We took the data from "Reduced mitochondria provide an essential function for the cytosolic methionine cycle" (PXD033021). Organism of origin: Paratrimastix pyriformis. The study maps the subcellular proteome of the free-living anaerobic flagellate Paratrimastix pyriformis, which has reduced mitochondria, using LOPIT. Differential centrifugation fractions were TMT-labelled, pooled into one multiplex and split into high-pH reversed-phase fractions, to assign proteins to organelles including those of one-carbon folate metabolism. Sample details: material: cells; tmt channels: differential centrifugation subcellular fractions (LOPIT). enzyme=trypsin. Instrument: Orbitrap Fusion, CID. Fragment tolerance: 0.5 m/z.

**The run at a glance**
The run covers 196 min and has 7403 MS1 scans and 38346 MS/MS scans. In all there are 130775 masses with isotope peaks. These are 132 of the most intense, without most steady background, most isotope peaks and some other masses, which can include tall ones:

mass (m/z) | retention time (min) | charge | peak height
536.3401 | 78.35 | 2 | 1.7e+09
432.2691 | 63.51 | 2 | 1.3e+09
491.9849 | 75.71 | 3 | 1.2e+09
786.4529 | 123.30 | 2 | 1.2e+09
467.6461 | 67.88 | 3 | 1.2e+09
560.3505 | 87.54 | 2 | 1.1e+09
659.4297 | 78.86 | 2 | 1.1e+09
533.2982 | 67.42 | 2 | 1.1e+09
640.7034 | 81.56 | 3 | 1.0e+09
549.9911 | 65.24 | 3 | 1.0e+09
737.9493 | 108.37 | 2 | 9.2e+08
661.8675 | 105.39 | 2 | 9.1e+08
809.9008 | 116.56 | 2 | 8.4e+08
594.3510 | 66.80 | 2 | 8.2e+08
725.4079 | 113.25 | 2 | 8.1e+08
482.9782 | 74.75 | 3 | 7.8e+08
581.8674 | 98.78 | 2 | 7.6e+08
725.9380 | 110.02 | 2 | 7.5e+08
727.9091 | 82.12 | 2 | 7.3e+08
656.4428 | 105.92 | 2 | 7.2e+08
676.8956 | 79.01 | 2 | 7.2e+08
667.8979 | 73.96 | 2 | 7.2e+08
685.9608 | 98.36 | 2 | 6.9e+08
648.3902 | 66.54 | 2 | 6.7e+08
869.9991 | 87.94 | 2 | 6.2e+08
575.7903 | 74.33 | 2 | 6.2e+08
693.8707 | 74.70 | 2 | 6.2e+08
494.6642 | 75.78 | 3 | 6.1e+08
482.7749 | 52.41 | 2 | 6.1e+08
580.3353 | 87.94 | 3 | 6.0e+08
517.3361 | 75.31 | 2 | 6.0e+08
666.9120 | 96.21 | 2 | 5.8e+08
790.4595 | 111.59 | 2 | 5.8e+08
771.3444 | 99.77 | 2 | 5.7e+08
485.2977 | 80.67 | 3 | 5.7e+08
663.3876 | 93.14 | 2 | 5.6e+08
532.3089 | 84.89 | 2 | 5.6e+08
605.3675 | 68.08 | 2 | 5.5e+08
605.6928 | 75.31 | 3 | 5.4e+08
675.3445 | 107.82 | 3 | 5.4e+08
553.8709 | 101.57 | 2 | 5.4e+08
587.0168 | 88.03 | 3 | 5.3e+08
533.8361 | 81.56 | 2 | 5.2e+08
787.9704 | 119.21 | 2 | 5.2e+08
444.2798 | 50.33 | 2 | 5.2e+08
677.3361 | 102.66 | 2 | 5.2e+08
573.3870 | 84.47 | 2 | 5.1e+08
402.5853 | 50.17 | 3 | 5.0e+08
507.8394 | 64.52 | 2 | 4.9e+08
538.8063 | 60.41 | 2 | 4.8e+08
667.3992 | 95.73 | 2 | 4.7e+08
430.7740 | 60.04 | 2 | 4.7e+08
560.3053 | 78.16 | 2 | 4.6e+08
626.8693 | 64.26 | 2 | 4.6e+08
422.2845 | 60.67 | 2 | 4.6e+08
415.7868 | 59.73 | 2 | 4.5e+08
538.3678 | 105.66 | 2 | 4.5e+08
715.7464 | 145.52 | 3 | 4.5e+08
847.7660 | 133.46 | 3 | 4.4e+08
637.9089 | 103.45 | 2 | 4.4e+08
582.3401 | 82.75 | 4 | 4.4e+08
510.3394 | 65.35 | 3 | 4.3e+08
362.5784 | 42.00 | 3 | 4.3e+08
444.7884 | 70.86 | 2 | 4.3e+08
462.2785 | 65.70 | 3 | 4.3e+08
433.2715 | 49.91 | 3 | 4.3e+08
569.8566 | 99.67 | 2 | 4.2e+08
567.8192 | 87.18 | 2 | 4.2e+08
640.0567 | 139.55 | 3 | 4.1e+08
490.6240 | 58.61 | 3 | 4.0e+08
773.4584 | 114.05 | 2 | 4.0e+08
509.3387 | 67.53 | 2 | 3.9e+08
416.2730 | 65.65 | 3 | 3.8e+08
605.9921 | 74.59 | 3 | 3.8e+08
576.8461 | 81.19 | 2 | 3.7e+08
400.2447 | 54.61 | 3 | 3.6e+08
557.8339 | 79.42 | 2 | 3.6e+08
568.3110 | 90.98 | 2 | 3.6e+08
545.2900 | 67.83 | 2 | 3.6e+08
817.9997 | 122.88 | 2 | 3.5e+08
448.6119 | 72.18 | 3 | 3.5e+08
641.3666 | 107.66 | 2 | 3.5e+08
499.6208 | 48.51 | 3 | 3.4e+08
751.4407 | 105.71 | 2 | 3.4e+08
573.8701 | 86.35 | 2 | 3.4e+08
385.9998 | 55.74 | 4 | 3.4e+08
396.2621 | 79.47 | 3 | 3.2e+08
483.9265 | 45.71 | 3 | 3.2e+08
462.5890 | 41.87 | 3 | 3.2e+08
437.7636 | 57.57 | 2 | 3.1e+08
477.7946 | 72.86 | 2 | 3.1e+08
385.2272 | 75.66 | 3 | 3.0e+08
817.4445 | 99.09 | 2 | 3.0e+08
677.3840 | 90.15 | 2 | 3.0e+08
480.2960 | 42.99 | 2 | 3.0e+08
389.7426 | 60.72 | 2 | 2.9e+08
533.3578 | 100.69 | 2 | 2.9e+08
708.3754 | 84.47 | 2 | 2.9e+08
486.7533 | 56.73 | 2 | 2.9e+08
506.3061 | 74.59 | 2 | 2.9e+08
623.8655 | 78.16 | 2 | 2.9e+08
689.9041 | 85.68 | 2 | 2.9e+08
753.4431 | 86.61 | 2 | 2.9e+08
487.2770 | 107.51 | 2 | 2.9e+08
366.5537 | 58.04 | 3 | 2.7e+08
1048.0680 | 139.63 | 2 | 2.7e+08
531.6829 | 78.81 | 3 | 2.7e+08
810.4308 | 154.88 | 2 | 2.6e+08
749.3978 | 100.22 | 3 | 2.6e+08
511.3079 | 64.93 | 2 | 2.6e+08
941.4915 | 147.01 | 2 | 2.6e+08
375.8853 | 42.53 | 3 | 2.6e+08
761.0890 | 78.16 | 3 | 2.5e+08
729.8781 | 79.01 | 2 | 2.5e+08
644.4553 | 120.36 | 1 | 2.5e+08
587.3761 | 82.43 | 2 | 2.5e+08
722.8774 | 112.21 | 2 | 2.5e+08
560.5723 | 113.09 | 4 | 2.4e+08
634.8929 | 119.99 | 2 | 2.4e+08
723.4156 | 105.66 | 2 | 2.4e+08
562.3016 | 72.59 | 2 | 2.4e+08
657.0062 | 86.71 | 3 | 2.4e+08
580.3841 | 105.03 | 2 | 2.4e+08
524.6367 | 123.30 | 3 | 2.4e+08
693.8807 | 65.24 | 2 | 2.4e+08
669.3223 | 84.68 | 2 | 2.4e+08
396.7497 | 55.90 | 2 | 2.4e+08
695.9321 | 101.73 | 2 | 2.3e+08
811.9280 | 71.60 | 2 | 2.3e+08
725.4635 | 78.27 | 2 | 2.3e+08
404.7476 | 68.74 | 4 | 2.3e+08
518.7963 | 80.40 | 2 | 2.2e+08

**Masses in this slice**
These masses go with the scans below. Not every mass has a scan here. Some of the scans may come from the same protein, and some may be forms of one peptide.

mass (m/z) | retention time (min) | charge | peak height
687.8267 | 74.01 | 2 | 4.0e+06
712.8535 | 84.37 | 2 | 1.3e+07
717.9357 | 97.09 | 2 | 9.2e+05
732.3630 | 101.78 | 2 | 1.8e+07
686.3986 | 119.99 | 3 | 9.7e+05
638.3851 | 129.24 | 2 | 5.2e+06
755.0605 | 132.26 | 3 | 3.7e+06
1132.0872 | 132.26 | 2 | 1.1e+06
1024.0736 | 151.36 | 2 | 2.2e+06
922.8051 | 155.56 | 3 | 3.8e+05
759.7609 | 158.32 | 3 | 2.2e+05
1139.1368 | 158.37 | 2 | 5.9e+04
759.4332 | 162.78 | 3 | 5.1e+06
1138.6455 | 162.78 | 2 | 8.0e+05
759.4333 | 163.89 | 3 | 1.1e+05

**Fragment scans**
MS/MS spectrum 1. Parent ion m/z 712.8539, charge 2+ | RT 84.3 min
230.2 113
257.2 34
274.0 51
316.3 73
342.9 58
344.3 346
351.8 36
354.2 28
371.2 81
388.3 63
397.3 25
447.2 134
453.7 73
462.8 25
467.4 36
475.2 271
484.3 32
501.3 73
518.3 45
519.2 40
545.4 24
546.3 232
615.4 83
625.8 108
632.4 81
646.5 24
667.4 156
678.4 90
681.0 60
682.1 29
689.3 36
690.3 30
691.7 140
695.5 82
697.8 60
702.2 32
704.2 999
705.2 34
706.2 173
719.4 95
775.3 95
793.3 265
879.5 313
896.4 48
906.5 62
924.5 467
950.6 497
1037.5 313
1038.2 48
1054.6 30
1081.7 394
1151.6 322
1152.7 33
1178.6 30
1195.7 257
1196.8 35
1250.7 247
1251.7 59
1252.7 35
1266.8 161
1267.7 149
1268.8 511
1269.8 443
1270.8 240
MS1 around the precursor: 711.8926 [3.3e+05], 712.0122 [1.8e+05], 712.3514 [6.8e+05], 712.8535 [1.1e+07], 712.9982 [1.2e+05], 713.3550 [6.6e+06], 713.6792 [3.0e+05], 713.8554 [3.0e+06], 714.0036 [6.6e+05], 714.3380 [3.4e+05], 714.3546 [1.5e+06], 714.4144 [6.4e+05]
Explained peaks: 388.3 is y3 | 501.3 is y4 | 632.4 is y5 | 719.4 is y6 | 879.5 is y7 | 950.6 is y8 | 1081.7 is y9 | 344.3 is b1 | 475.2 is b2 | 546.3 is b3 | 706.2 is b4 | 793.3 is b5 | 924.5 is b6 | 1037.5 is b7 | 1151.6 is b8 | 1250.7 is b9 | 257.2 is y2-NH3 | 371.2 is y3-NH3 | 484.3 is y4-NH3 | 615.4 is y5-NH3 | 689.3 is b4-NH3 | 775.3 is b5-H2O | 906.5 is b6-H2O | 316.3 is a1 | 447.2 is a2 | 518.3 is a3 | 678.4 is a4 | 896.4 is a6 | 704.2 is prec-H2O^2 | 1152.7 is b8+i | 1251.7 is b9+i
Best hit: (+229.16)-NMAC(+57.02)SMLNVR
Confidence: firm
From: Hercynylcysteine sulfoxide lyase (PAPYR_1008, A0ABQ8UU57)

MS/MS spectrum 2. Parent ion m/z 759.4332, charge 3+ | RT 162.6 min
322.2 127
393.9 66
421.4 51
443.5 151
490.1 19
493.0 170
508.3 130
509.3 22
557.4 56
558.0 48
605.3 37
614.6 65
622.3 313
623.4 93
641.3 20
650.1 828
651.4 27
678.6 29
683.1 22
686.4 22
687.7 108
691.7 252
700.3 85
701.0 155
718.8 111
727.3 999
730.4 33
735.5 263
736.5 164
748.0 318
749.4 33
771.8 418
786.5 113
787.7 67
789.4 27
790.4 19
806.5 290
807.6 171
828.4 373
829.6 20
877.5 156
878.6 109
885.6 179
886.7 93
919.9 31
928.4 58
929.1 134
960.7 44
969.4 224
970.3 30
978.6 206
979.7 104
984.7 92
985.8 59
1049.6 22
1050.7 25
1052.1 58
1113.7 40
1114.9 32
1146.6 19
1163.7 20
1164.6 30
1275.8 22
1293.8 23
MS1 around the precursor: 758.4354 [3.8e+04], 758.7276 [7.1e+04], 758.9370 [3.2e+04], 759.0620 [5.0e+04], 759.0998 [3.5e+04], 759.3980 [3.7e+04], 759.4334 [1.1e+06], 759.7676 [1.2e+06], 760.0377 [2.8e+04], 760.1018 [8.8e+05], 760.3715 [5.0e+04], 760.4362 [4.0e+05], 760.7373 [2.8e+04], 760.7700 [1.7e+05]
Explained peaks: 322.2 is y2 | 421.4 is y3 | 508.3 is y4 | 622.3 is y5 | 735.5 is y6 | 806.5 is y7 | 877.5 is y8 | 978.6 is y9 | 1049.6 is y10 | 1163.7 is y11 | 885.6 is b7 | 443.5 is b7^2 | 984.7 is b8 | 493.0 is b8^2 | 1113.7 is b9 | 614.6 is b10^2 | 650.1 is b11^2 | 700.3 is b12^2 | 771.8 is b14^2 | 828.4 is b15^2 | 789.4 is y7-NH3 | 691.7 is b12-H2O^2 | 727.3 is b13-H2O^2 | 786.5 is b6 or y15-H2O^2 | 509.3 is y4+i | 623.4 is y5+i | 736.5 is y6+i | 807.6 is y7+i | 878.6 is y8+i | 886.7 is b7+i | 979.7 is y9+i | 985.8 is b8+i | 1114.9 is b9+i
Best hit: (+229.16)-TLGSVVVVENATAAINSVFR
Confidence: firm
From: Hercynylcysteine sulfoxide lyase (PAPYR_1008, A0ABQ8UU57)

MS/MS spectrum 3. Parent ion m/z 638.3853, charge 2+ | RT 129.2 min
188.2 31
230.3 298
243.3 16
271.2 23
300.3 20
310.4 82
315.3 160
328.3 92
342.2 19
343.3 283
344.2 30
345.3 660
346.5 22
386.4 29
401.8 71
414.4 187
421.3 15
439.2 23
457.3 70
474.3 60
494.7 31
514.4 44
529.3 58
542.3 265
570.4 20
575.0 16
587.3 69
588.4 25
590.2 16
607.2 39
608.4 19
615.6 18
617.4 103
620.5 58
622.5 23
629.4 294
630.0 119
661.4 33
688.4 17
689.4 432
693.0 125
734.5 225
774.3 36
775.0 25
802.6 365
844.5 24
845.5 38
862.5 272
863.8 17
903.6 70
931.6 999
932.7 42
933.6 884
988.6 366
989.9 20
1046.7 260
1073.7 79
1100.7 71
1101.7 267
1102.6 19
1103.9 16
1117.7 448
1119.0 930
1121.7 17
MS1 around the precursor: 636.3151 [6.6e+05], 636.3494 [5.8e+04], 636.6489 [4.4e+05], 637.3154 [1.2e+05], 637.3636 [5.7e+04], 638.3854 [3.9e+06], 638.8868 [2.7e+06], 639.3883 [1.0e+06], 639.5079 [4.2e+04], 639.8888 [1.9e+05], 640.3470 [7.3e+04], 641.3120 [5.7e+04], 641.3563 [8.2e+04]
Explained peaks: 345.3 is y3 | 474.3 is y4 | 587.3 is y5 | 734.5 is y6 | 862.5 is y7 | 933.6 is y8 | 343.3 is b1 | 414.4 is b2 | 542.3 is b3 | 689.4 is b4 | 802.6 is b5 | 931.6 is b6 | 988.6 is b7 | 1101.7 is b8 | 271.2 is y2-NH3 | 328.3 is y3-NH3 | 457.3 is y4-NH3 | 844.5 is y7-H2O | 845.5 is y7-NH3 | 315.3 is a1 | 386.4 is a2 | 514.4 is a3 | 661.4 is a4 | 903.6 is a6 | 1073.7 is a8 | 629.4 is prec-H2O^2 | 588.4 is y5+i | 932.7 is b6+i | 1102.6 is b8+i
Best hit: (+229.16)-LAQFIEGLR
Confidence: firm
From: Hydrogenase maturase HydF (M4QSK6)

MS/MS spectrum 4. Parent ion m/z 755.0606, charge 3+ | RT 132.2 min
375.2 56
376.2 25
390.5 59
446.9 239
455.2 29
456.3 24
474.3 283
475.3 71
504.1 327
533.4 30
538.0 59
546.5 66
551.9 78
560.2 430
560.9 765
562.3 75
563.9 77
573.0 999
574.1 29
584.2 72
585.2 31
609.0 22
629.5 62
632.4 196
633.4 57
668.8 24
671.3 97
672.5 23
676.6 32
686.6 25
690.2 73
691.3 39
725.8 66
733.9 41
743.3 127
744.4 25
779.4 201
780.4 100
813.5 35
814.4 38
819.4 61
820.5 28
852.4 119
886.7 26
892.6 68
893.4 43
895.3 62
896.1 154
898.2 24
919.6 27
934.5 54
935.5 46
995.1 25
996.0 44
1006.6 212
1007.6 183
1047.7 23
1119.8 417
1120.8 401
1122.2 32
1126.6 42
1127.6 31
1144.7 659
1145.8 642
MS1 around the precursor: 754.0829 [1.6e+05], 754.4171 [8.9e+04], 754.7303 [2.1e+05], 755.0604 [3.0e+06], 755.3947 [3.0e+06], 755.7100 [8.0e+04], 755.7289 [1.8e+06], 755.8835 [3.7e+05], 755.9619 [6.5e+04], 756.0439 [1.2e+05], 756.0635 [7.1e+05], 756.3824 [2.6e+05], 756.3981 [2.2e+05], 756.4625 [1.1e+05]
Explained peaks: 474.3 is y4 | 690.2 is y6 | 819.4 is y7 | 934.5 is y8 | 1144.7 is y10 | 573.0 is y10^2 | 629.5 is y11^2 | 743.3 is y13^2 | 533.4 is b3 | 632.4 is b4 | 779.4 is b5 | 892.6 is b6 | 446.9 is b6^2 | 1006.6 is b7 | 504.1 is b7^2 | 1119.8 is b8 | 852.4 is b13^2 | 475.3 is y4+i | 633.4 is b4+i | 691.3 is y6+i | 780.4 is b5+i | 820.5 is y7+i | 893.4 is b6+i
Best hit: (+229.16)-DSTVFLNIPLDEESPTTR
Confidence: firm
From: Hydrogenase maturase HydF (M4QSK6)

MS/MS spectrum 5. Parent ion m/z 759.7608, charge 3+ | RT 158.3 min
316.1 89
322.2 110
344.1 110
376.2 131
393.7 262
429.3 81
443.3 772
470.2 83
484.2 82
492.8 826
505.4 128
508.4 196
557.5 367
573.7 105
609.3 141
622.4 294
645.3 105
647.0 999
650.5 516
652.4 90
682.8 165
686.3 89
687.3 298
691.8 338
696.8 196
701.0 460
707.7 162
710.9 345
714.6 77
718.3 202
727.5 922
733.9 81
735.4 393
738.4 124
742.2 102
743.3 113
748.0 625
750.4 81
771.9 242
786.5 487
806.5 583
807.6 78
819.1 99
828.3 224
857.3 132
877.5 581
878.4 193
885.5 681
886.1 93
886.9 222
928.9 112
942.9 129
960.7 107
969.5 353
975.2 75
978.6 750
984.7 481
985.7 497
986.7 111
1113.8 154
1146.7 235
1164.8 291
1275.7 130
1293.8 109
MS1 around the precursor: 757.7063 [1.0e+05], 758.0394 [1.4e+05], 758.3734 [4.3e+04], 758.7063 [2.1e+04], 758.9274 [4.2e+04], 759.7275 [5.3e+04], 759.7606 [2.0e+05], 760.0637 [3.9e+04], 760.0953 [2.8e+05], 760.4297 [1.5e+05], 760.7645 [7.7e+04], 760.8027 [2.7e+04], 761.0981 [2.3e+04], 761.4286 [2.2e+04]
Relative to scan 2, the neutral mass is about 0.98 Da heavier. Recurring here: that scan's b11^2, b14^2, y2, y4, y5, y6, y7 and y8.
Explained peaks: 322.2 is y2 | 508.4 is y4 | 622.4 is y5 | 735.4 is y6 | 806.5 is y7 | 877.5 is y8 | 1293.8 is y12 | 696.8 is y13^2 | 687.3 is b5 | 786.5 is b6 | 984.7 is b8 | 1113.8 is b9 | 650.5 is b11^2 | 701.0 is b12^2 | 771.9 is b14^2 | 1275.7 is y12-H2O | 727.5 is b13-H2O^2 | 969.5 is b18-H2O^2 | 885.5 is b16^2 or b7 | 978.6 is y9 or b18^2 | 807.6 is y7+i | 878.4 is y8+i
Best hit: (+229.16)-TLGSVVVVEN(+0.98)ATAAINSVFR
Confidence: good
From: Hercynylcysteine sulfoxide lyase (PAPYR_1008, A0ABQ8UU57)

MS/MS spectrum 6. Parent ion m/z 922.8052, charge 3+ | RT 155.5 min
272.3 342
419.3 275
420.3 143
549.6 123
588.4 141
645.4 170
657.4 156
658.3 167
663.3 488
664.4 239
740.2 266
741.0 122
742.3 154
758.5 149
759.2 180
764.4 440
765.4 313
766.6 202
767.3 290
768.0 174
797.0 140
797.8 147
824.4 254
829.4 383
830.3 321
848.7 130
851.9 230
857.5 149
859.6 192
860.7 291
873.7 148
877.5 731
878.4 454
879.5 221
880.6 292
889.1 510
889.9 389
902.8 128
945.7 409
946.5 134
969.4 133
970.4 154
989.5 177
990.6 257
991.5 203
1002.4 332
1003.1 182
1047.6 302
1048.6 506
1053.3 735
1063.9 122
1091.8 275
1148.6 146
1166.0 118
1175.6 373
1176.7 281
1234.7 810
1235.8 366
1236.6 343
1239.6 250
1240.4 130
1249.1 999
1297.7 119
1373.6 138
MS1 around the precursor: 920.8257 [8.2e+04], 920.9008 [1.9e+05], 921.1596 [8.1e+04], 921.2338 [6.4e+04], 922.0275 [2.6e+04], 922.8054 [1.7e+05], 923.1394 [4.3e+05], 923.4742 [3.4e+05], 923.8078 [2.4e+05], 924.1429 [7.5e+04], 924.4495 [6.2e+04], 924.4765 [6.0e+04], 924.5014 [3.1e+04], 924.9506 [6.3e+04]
Explained peaks: 272.3 is y2 | 419.3 is y3 | 663.3 is y5 | 764.4 is y6 | 877.5 is y7 | 990.6 is y8 | 1047.6 is y9 | 1175.6 is y10 | 588.4 is y10^2 | 767.3 is y13^2 | 969.4 is y17^2 | 758.5 is b5 | 829.4 is b6 | 989.5 is b7 | 1234.7 is b10 | 740.2 is b12^2 | 860.7 is b14^2 | 889.1 is b15^2 | 945.7 is b16^2 | 1002.4 is b17^2 | 657.4 is b4 or b11-H2O^2 | 664.4 is y5+i | 878.4 is y7+i | 991.5 is y8+i | 1176.7 is y10+i | 1235.8 is b10+i
Best hit: (+229.16)-ADLQTAC(+57.02)TGSPFLQGILTDEFPR
Confidence: firm
From: Conserved oligomeric Golgi complex subunit 5 (PAPYR_1184, A0ABQ8UU06)

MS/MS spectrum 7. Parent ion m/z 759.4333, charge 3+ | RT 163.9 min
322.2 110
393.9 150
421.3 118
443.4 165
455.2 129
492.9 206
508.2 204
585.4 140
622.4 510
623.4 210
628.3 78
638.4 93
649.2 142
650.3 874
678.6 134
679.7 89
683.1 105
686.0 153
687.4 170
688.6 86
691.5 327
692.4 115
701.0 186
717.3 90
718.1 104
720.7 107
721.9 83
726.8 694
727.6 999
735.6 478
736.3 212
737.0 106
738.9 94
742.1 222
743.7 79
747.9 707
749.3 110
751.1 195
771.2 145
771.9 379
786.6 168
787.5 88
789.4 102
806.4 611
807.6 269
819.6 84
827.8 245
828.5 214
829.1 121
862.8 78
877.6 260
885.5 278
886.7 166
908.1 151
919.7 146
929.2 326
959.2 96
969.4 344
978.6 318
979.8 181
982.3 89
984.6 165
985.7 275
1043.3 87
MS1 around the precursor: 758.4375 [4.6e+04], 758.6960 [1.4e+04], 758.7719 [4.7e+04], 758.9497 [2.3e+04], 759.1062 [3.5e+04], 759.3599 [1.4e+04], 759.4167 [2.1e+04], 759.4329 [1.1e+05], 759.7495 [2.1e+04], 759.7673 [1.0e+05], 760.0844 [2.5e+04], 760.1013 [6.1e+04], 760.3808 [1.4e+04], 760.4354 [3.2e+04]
The same precursor as scan 2. The peaks in common include scan 2's y2, y3, y4, y5, y6, y7, y8 and y9.
Explained peaks: 322.2 is y2 | 421.3 is y3 | 508.2 is y4 | 622.4 is y5 | 735.6 is y6 | 806.4 is y7 | 877.6 is y8 | 978.6 is y9 | 687.4 is b5 | 786.6 is b6 | 984.6 is b8 | 650.3 is b11^2 | 736.3 is b13^2 | 771.9 is b14^2 | 789.4 is y7-NH3 | 691.5 is b12-H2O^2 | 969.4 is b18-H2O^2 | 885.5 is b7 or b16^2 | 623.4 is y5+i | 688.6 is b5+i | 787.5 is b6+i | 807.6 is y7+i | 979.8 is y9+i
Best hit: (+229.16)-TLGSVVVVENATAAINSVFR
Confidence: firm
From: Hercynylcysteine sulfoxide lyase (PAPYR_1008, A0ABQ8UU57)

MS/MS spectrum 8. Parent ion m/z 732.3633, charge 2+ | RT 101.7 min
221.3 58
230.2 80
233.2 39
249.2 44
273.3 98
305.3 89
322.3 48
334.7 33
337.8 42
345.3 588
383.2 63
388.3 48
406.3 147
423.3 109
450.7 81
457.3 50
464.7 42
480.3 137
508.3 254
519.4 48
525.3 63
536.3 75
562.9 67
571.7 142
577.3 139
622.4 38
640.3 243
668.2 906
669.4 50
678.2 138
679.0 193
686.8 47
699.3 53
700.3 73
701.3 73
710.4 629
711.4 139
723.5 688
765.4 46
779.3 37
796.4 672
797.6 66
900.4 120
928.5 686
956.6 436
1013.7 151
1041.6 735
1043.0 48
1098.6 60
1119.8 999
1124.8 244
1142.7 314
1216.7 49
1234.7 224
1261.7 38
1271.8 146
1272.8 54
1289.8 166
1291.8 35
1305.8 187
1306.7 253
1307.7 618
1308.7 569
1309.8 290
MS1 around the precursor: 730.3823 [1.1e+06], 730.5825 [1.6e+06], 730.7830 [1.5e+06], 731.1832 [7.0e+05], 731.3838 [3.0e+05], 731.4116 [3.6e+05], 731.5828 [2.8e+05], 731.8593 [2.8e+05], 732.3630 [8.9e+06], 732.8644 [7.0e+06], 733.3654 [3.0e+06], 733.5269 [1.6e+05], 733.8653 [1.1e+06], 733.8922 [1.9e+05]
Explained peaks: 322.3 is y2 | 423.3 is y3 | 536.3 is y4 | 699.3 is y5 | 796.4 is y6 | 956.6 is y7 | 1119.8 is y8 | 345.3 is b1 | 508.3 is b2 | 668.2 is b3 | 765.4 is b4 | 928.5 is b5 | 1041.6 is b6 | 1142.7 is b7 | 1289.8 is b8 | 305.3 is y2-NH3 | 406.3 is y3-NH3 | 519.4 is y4-NH3 | 1124.8 is b7-H2O | 1271.8 is b8-H2O | 480.3 is a2 | 640.3 is a3 | 900.4 is a5 | 1261.7 is a8 | 723.5 is prec-H2O^2 | 669.4 is b3+i | 1272.8 is b8-H2O+i
Best hit: (+229.16)-DYC(+57.02)PYITFR
Confidence: firm
From: Hercynylcysteine sulfoxide lyase (PAPYR_1008, A0ABQ8UU57)

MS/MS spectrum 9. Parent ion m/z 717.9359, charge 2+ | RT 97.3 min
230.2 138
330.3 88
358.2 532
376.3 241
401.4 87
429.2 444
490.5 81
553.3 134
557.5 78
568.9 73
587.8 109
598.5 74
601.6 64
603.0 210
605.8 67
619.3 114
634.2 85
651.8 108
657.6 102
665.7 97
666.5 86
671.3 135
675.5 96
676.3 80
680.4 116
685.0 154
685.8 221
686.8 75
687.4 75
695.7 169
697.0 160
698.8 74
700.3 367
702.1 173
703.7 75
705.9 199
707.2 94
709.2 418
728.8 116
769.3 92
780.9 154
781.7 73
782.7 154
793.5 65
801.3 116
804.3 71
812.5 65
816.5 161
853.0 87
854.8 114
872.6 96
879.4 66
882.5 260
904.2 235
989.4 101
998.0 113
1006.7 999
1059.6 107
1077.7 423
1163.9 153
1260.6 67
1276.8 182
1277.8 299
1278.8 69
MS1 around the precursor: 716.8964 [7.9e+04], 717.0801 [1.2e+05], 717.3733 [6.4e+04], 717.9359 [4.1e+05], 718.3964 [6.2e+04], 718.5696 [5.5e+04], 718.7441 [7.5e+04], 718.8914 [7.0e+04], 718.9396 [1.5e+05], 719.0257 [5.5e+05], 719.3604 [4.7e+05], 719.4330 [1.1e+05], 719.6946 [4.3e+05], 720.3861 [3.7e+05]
Explained peaks: 553.3 is y5 | 666.5 is y6 | 1006.7 is y10 | 1077.7 is y11 | 358.2 is b1 | 429.2 is b2 | 769.3 is b6 | 882.5 is b7 | 1260.6 is b11 | 1059.6 is y11-H2O | 330.3 is a1 | 401.4 is a2 | 709.2 is prec-H2O^2
Best hit: (+229.16)-QAPGSVLPALPR
Confidence: good
From: Hydrogenase maturase HydF (M4QSK6)

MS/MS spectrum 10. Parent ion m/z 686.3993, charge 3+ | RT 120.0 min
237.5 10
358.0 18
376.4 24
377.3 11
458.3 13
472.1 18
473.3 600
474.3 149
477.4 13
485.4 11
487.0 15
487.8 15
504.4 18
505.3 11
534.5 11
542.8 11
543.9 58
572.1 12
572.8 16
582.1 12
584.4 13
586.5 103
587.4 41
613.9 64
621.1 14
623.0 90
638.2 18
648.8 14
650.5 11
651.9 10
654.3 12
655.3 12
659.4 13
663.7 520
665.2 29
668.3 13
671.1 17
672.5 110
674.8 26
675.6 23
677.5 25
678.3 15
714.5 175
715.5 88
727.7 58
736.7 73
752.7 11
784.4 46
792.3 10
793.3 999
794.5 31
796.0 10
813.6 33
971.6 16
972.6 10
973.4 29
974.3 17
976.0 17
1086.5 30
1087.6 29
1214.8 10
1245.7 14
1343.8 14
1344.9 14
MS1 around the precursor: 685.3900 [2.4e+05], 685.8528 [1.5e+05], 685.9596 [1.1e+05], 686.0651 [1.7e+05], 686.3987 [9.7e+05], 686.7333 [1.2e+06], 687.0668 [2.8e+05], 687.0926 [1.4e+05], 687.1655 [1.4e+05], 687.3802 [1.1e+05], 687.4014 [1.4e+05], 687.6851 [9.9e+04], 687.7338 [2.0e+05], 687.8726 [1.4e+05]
Explained peaks: 376.4 is y1 | 473.3 is y2 | 586.5 is y3 | 714.5 is y4 | 813.6 is y5 | 973.4 is b7 | 1086.5 is b8 | 543.9 is b8^2 | 623.0 is b10^2 | 672.5 is b11^2 | 736.7 is b12^2 | 793.3 is b13^2 | 613.9 is b10-H2O^2 | 663.7 is b11-H2O^2 | 474.3 is y2+i | 587.4 is y3+i | 715.5 is y4+i | 974.3 is b7+i
Best hit: (+229.16)-IAAVC(+57.02)NDIGTVQLPK(+229.16)
Confidence: firm
From: Hydrogenase maturase HydF (M4QSK6)

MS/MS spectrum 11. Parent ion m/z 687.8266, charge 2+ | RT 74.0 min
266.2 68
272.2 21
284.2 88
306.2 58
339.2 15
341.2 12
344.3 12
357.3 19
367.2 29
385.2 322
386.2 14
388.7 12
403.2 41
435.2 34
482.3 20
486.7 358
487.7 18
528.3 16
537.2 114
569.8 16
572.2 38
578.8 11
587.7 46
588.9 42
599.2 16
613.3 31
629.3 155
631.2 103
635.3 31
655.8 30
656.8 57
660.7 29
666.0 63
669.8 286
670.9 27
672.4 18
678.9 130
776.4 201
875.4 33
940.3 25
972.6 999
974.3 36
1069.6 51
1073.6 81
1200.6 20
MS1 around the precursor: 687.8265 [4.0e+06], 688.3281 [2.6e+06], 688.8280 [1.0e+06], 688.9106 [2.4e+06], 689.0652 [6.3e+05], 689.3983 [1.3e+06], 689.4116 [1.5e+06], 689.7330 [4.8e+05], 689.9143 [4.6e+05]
Explained peaks: 306.2 is y2 | 435.2 is y3 | 572.2 is y4 | 629.3 is y5 | 776.4 is y6 | 875.4 is y7 | 972.6 is y8 | 486.7 is y8^2 | 1073.6 is y9 | 537.2 is y9^2 | 631.2 is y11^2 | 403.2 is b4 | 940.3 is b9 | 1069.6 is b10 | 1200.6 is b11 | 284.2 is b3-H2O | 385.2 is b4-H2O | 482.3 is b5-H2O | 678.9 is prec-H2O^2
Best hit: (+42.01)-ASTTPVFGHEMR
Confidence: firm
From: Hercynylcysteine sulfoxide lyase (PAPYR_1008, A0ABQ8UU57)

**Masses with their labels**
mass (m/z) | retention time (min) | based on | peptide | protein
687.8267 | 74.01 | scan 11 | (+42.01)-ASTTPVFGHEMR | Hercynylcysteine sulfoxide lyase (A0ABQ8UU57)
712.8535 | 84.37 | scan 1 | (+229.16)-NMAC(+57.02)SMLNVR | Hercynylcysteine sulfoxide lyase (A0ABQ8UU57)
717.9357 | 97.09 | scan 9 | (+229.16)-QAPGSVLPALPR | Hydrogenase maturase HydF (M4QSK6)
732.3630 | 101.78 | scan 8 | (+229.16)-DYC(+57.02)PYITFR | Hercynylcysteine sulfoxide lyase (A0ABQ8UU57)
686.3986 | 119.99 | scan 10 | (+229.16)-IAAVC(+57.02)NDIGTVQLPK(+229.16) | Hydrogenase maturase HydF (M4QSK6)
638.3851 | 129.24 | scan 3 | (+229.16)-LAQFIEGLR | Hydrogenase maturase HydF (M4QSK6)
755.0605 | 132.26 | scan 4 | (+229.16)-DSTVFLNIPLDEESPTTR | Hydrogenase maturase HydF (M4QSK6)
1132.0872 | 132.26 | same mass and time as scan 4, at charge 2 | (+229.16)-DSTVFLNIPLDEESPTTR | Hydrogenase maturase HydF (M4QSK6)
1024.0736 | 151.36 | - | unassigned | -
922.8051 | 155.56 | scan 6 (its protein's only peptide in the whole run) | (+229.16)-ADLQTAC(+57.02)TGSPFLQGILTDEFPR | Conserved oligomeric Golgi complex subunit 5 (A0ABQ8UU06) (rests on one peptide)
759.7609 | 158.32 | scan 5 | (+229.16)-TLGSVVVVEN(+0.98)ATAAINSVFR | Hercynylcysteine sulfoxide lyase (A0ABQ8UU57)
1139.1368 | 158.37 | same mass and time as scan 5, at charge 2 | (+229.16)-TLGSVVVVEN(+0.98)ATAAINSVFR | Hercynylcysteine sulfoxide lyase (A0ABQ8UU57)
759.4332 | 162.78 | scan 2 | (+229.16)-TLGSVVVVENATAAINSVFR | Hercynylcysteine sulfoxide lyase (A0ABQ8UU57)
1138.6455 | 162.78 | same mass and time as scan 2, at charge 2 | (+229.16)-TLGSVVVVENATAAINSVFR | Hercynylcysteine sulfoxide lyase (A0ABQ8UU57)
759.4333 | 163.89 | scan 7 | (+229.16)-TLGSVVVVENATAAINSVFR | Hercynylcysteine sulfoxide lyase (A0ABQ8UU57)

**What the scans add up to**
- Scans 1, 2, 5, 7, 8 and 11: 4 peptides of Hercynylcysteine sulfoxide lyase (PAPYR_1008, A0ABQ8UU57). These scans cover residues 2-13, 80-99, 301-309 and 352-361 of its 431 residues.
- Scans 3, 4, 9 and 10: 4 peptides of Hydrogenase maturase HydF (M4QSK6). These scans cover residues 283-312, 415-423 and 445-459 of its 548 residues.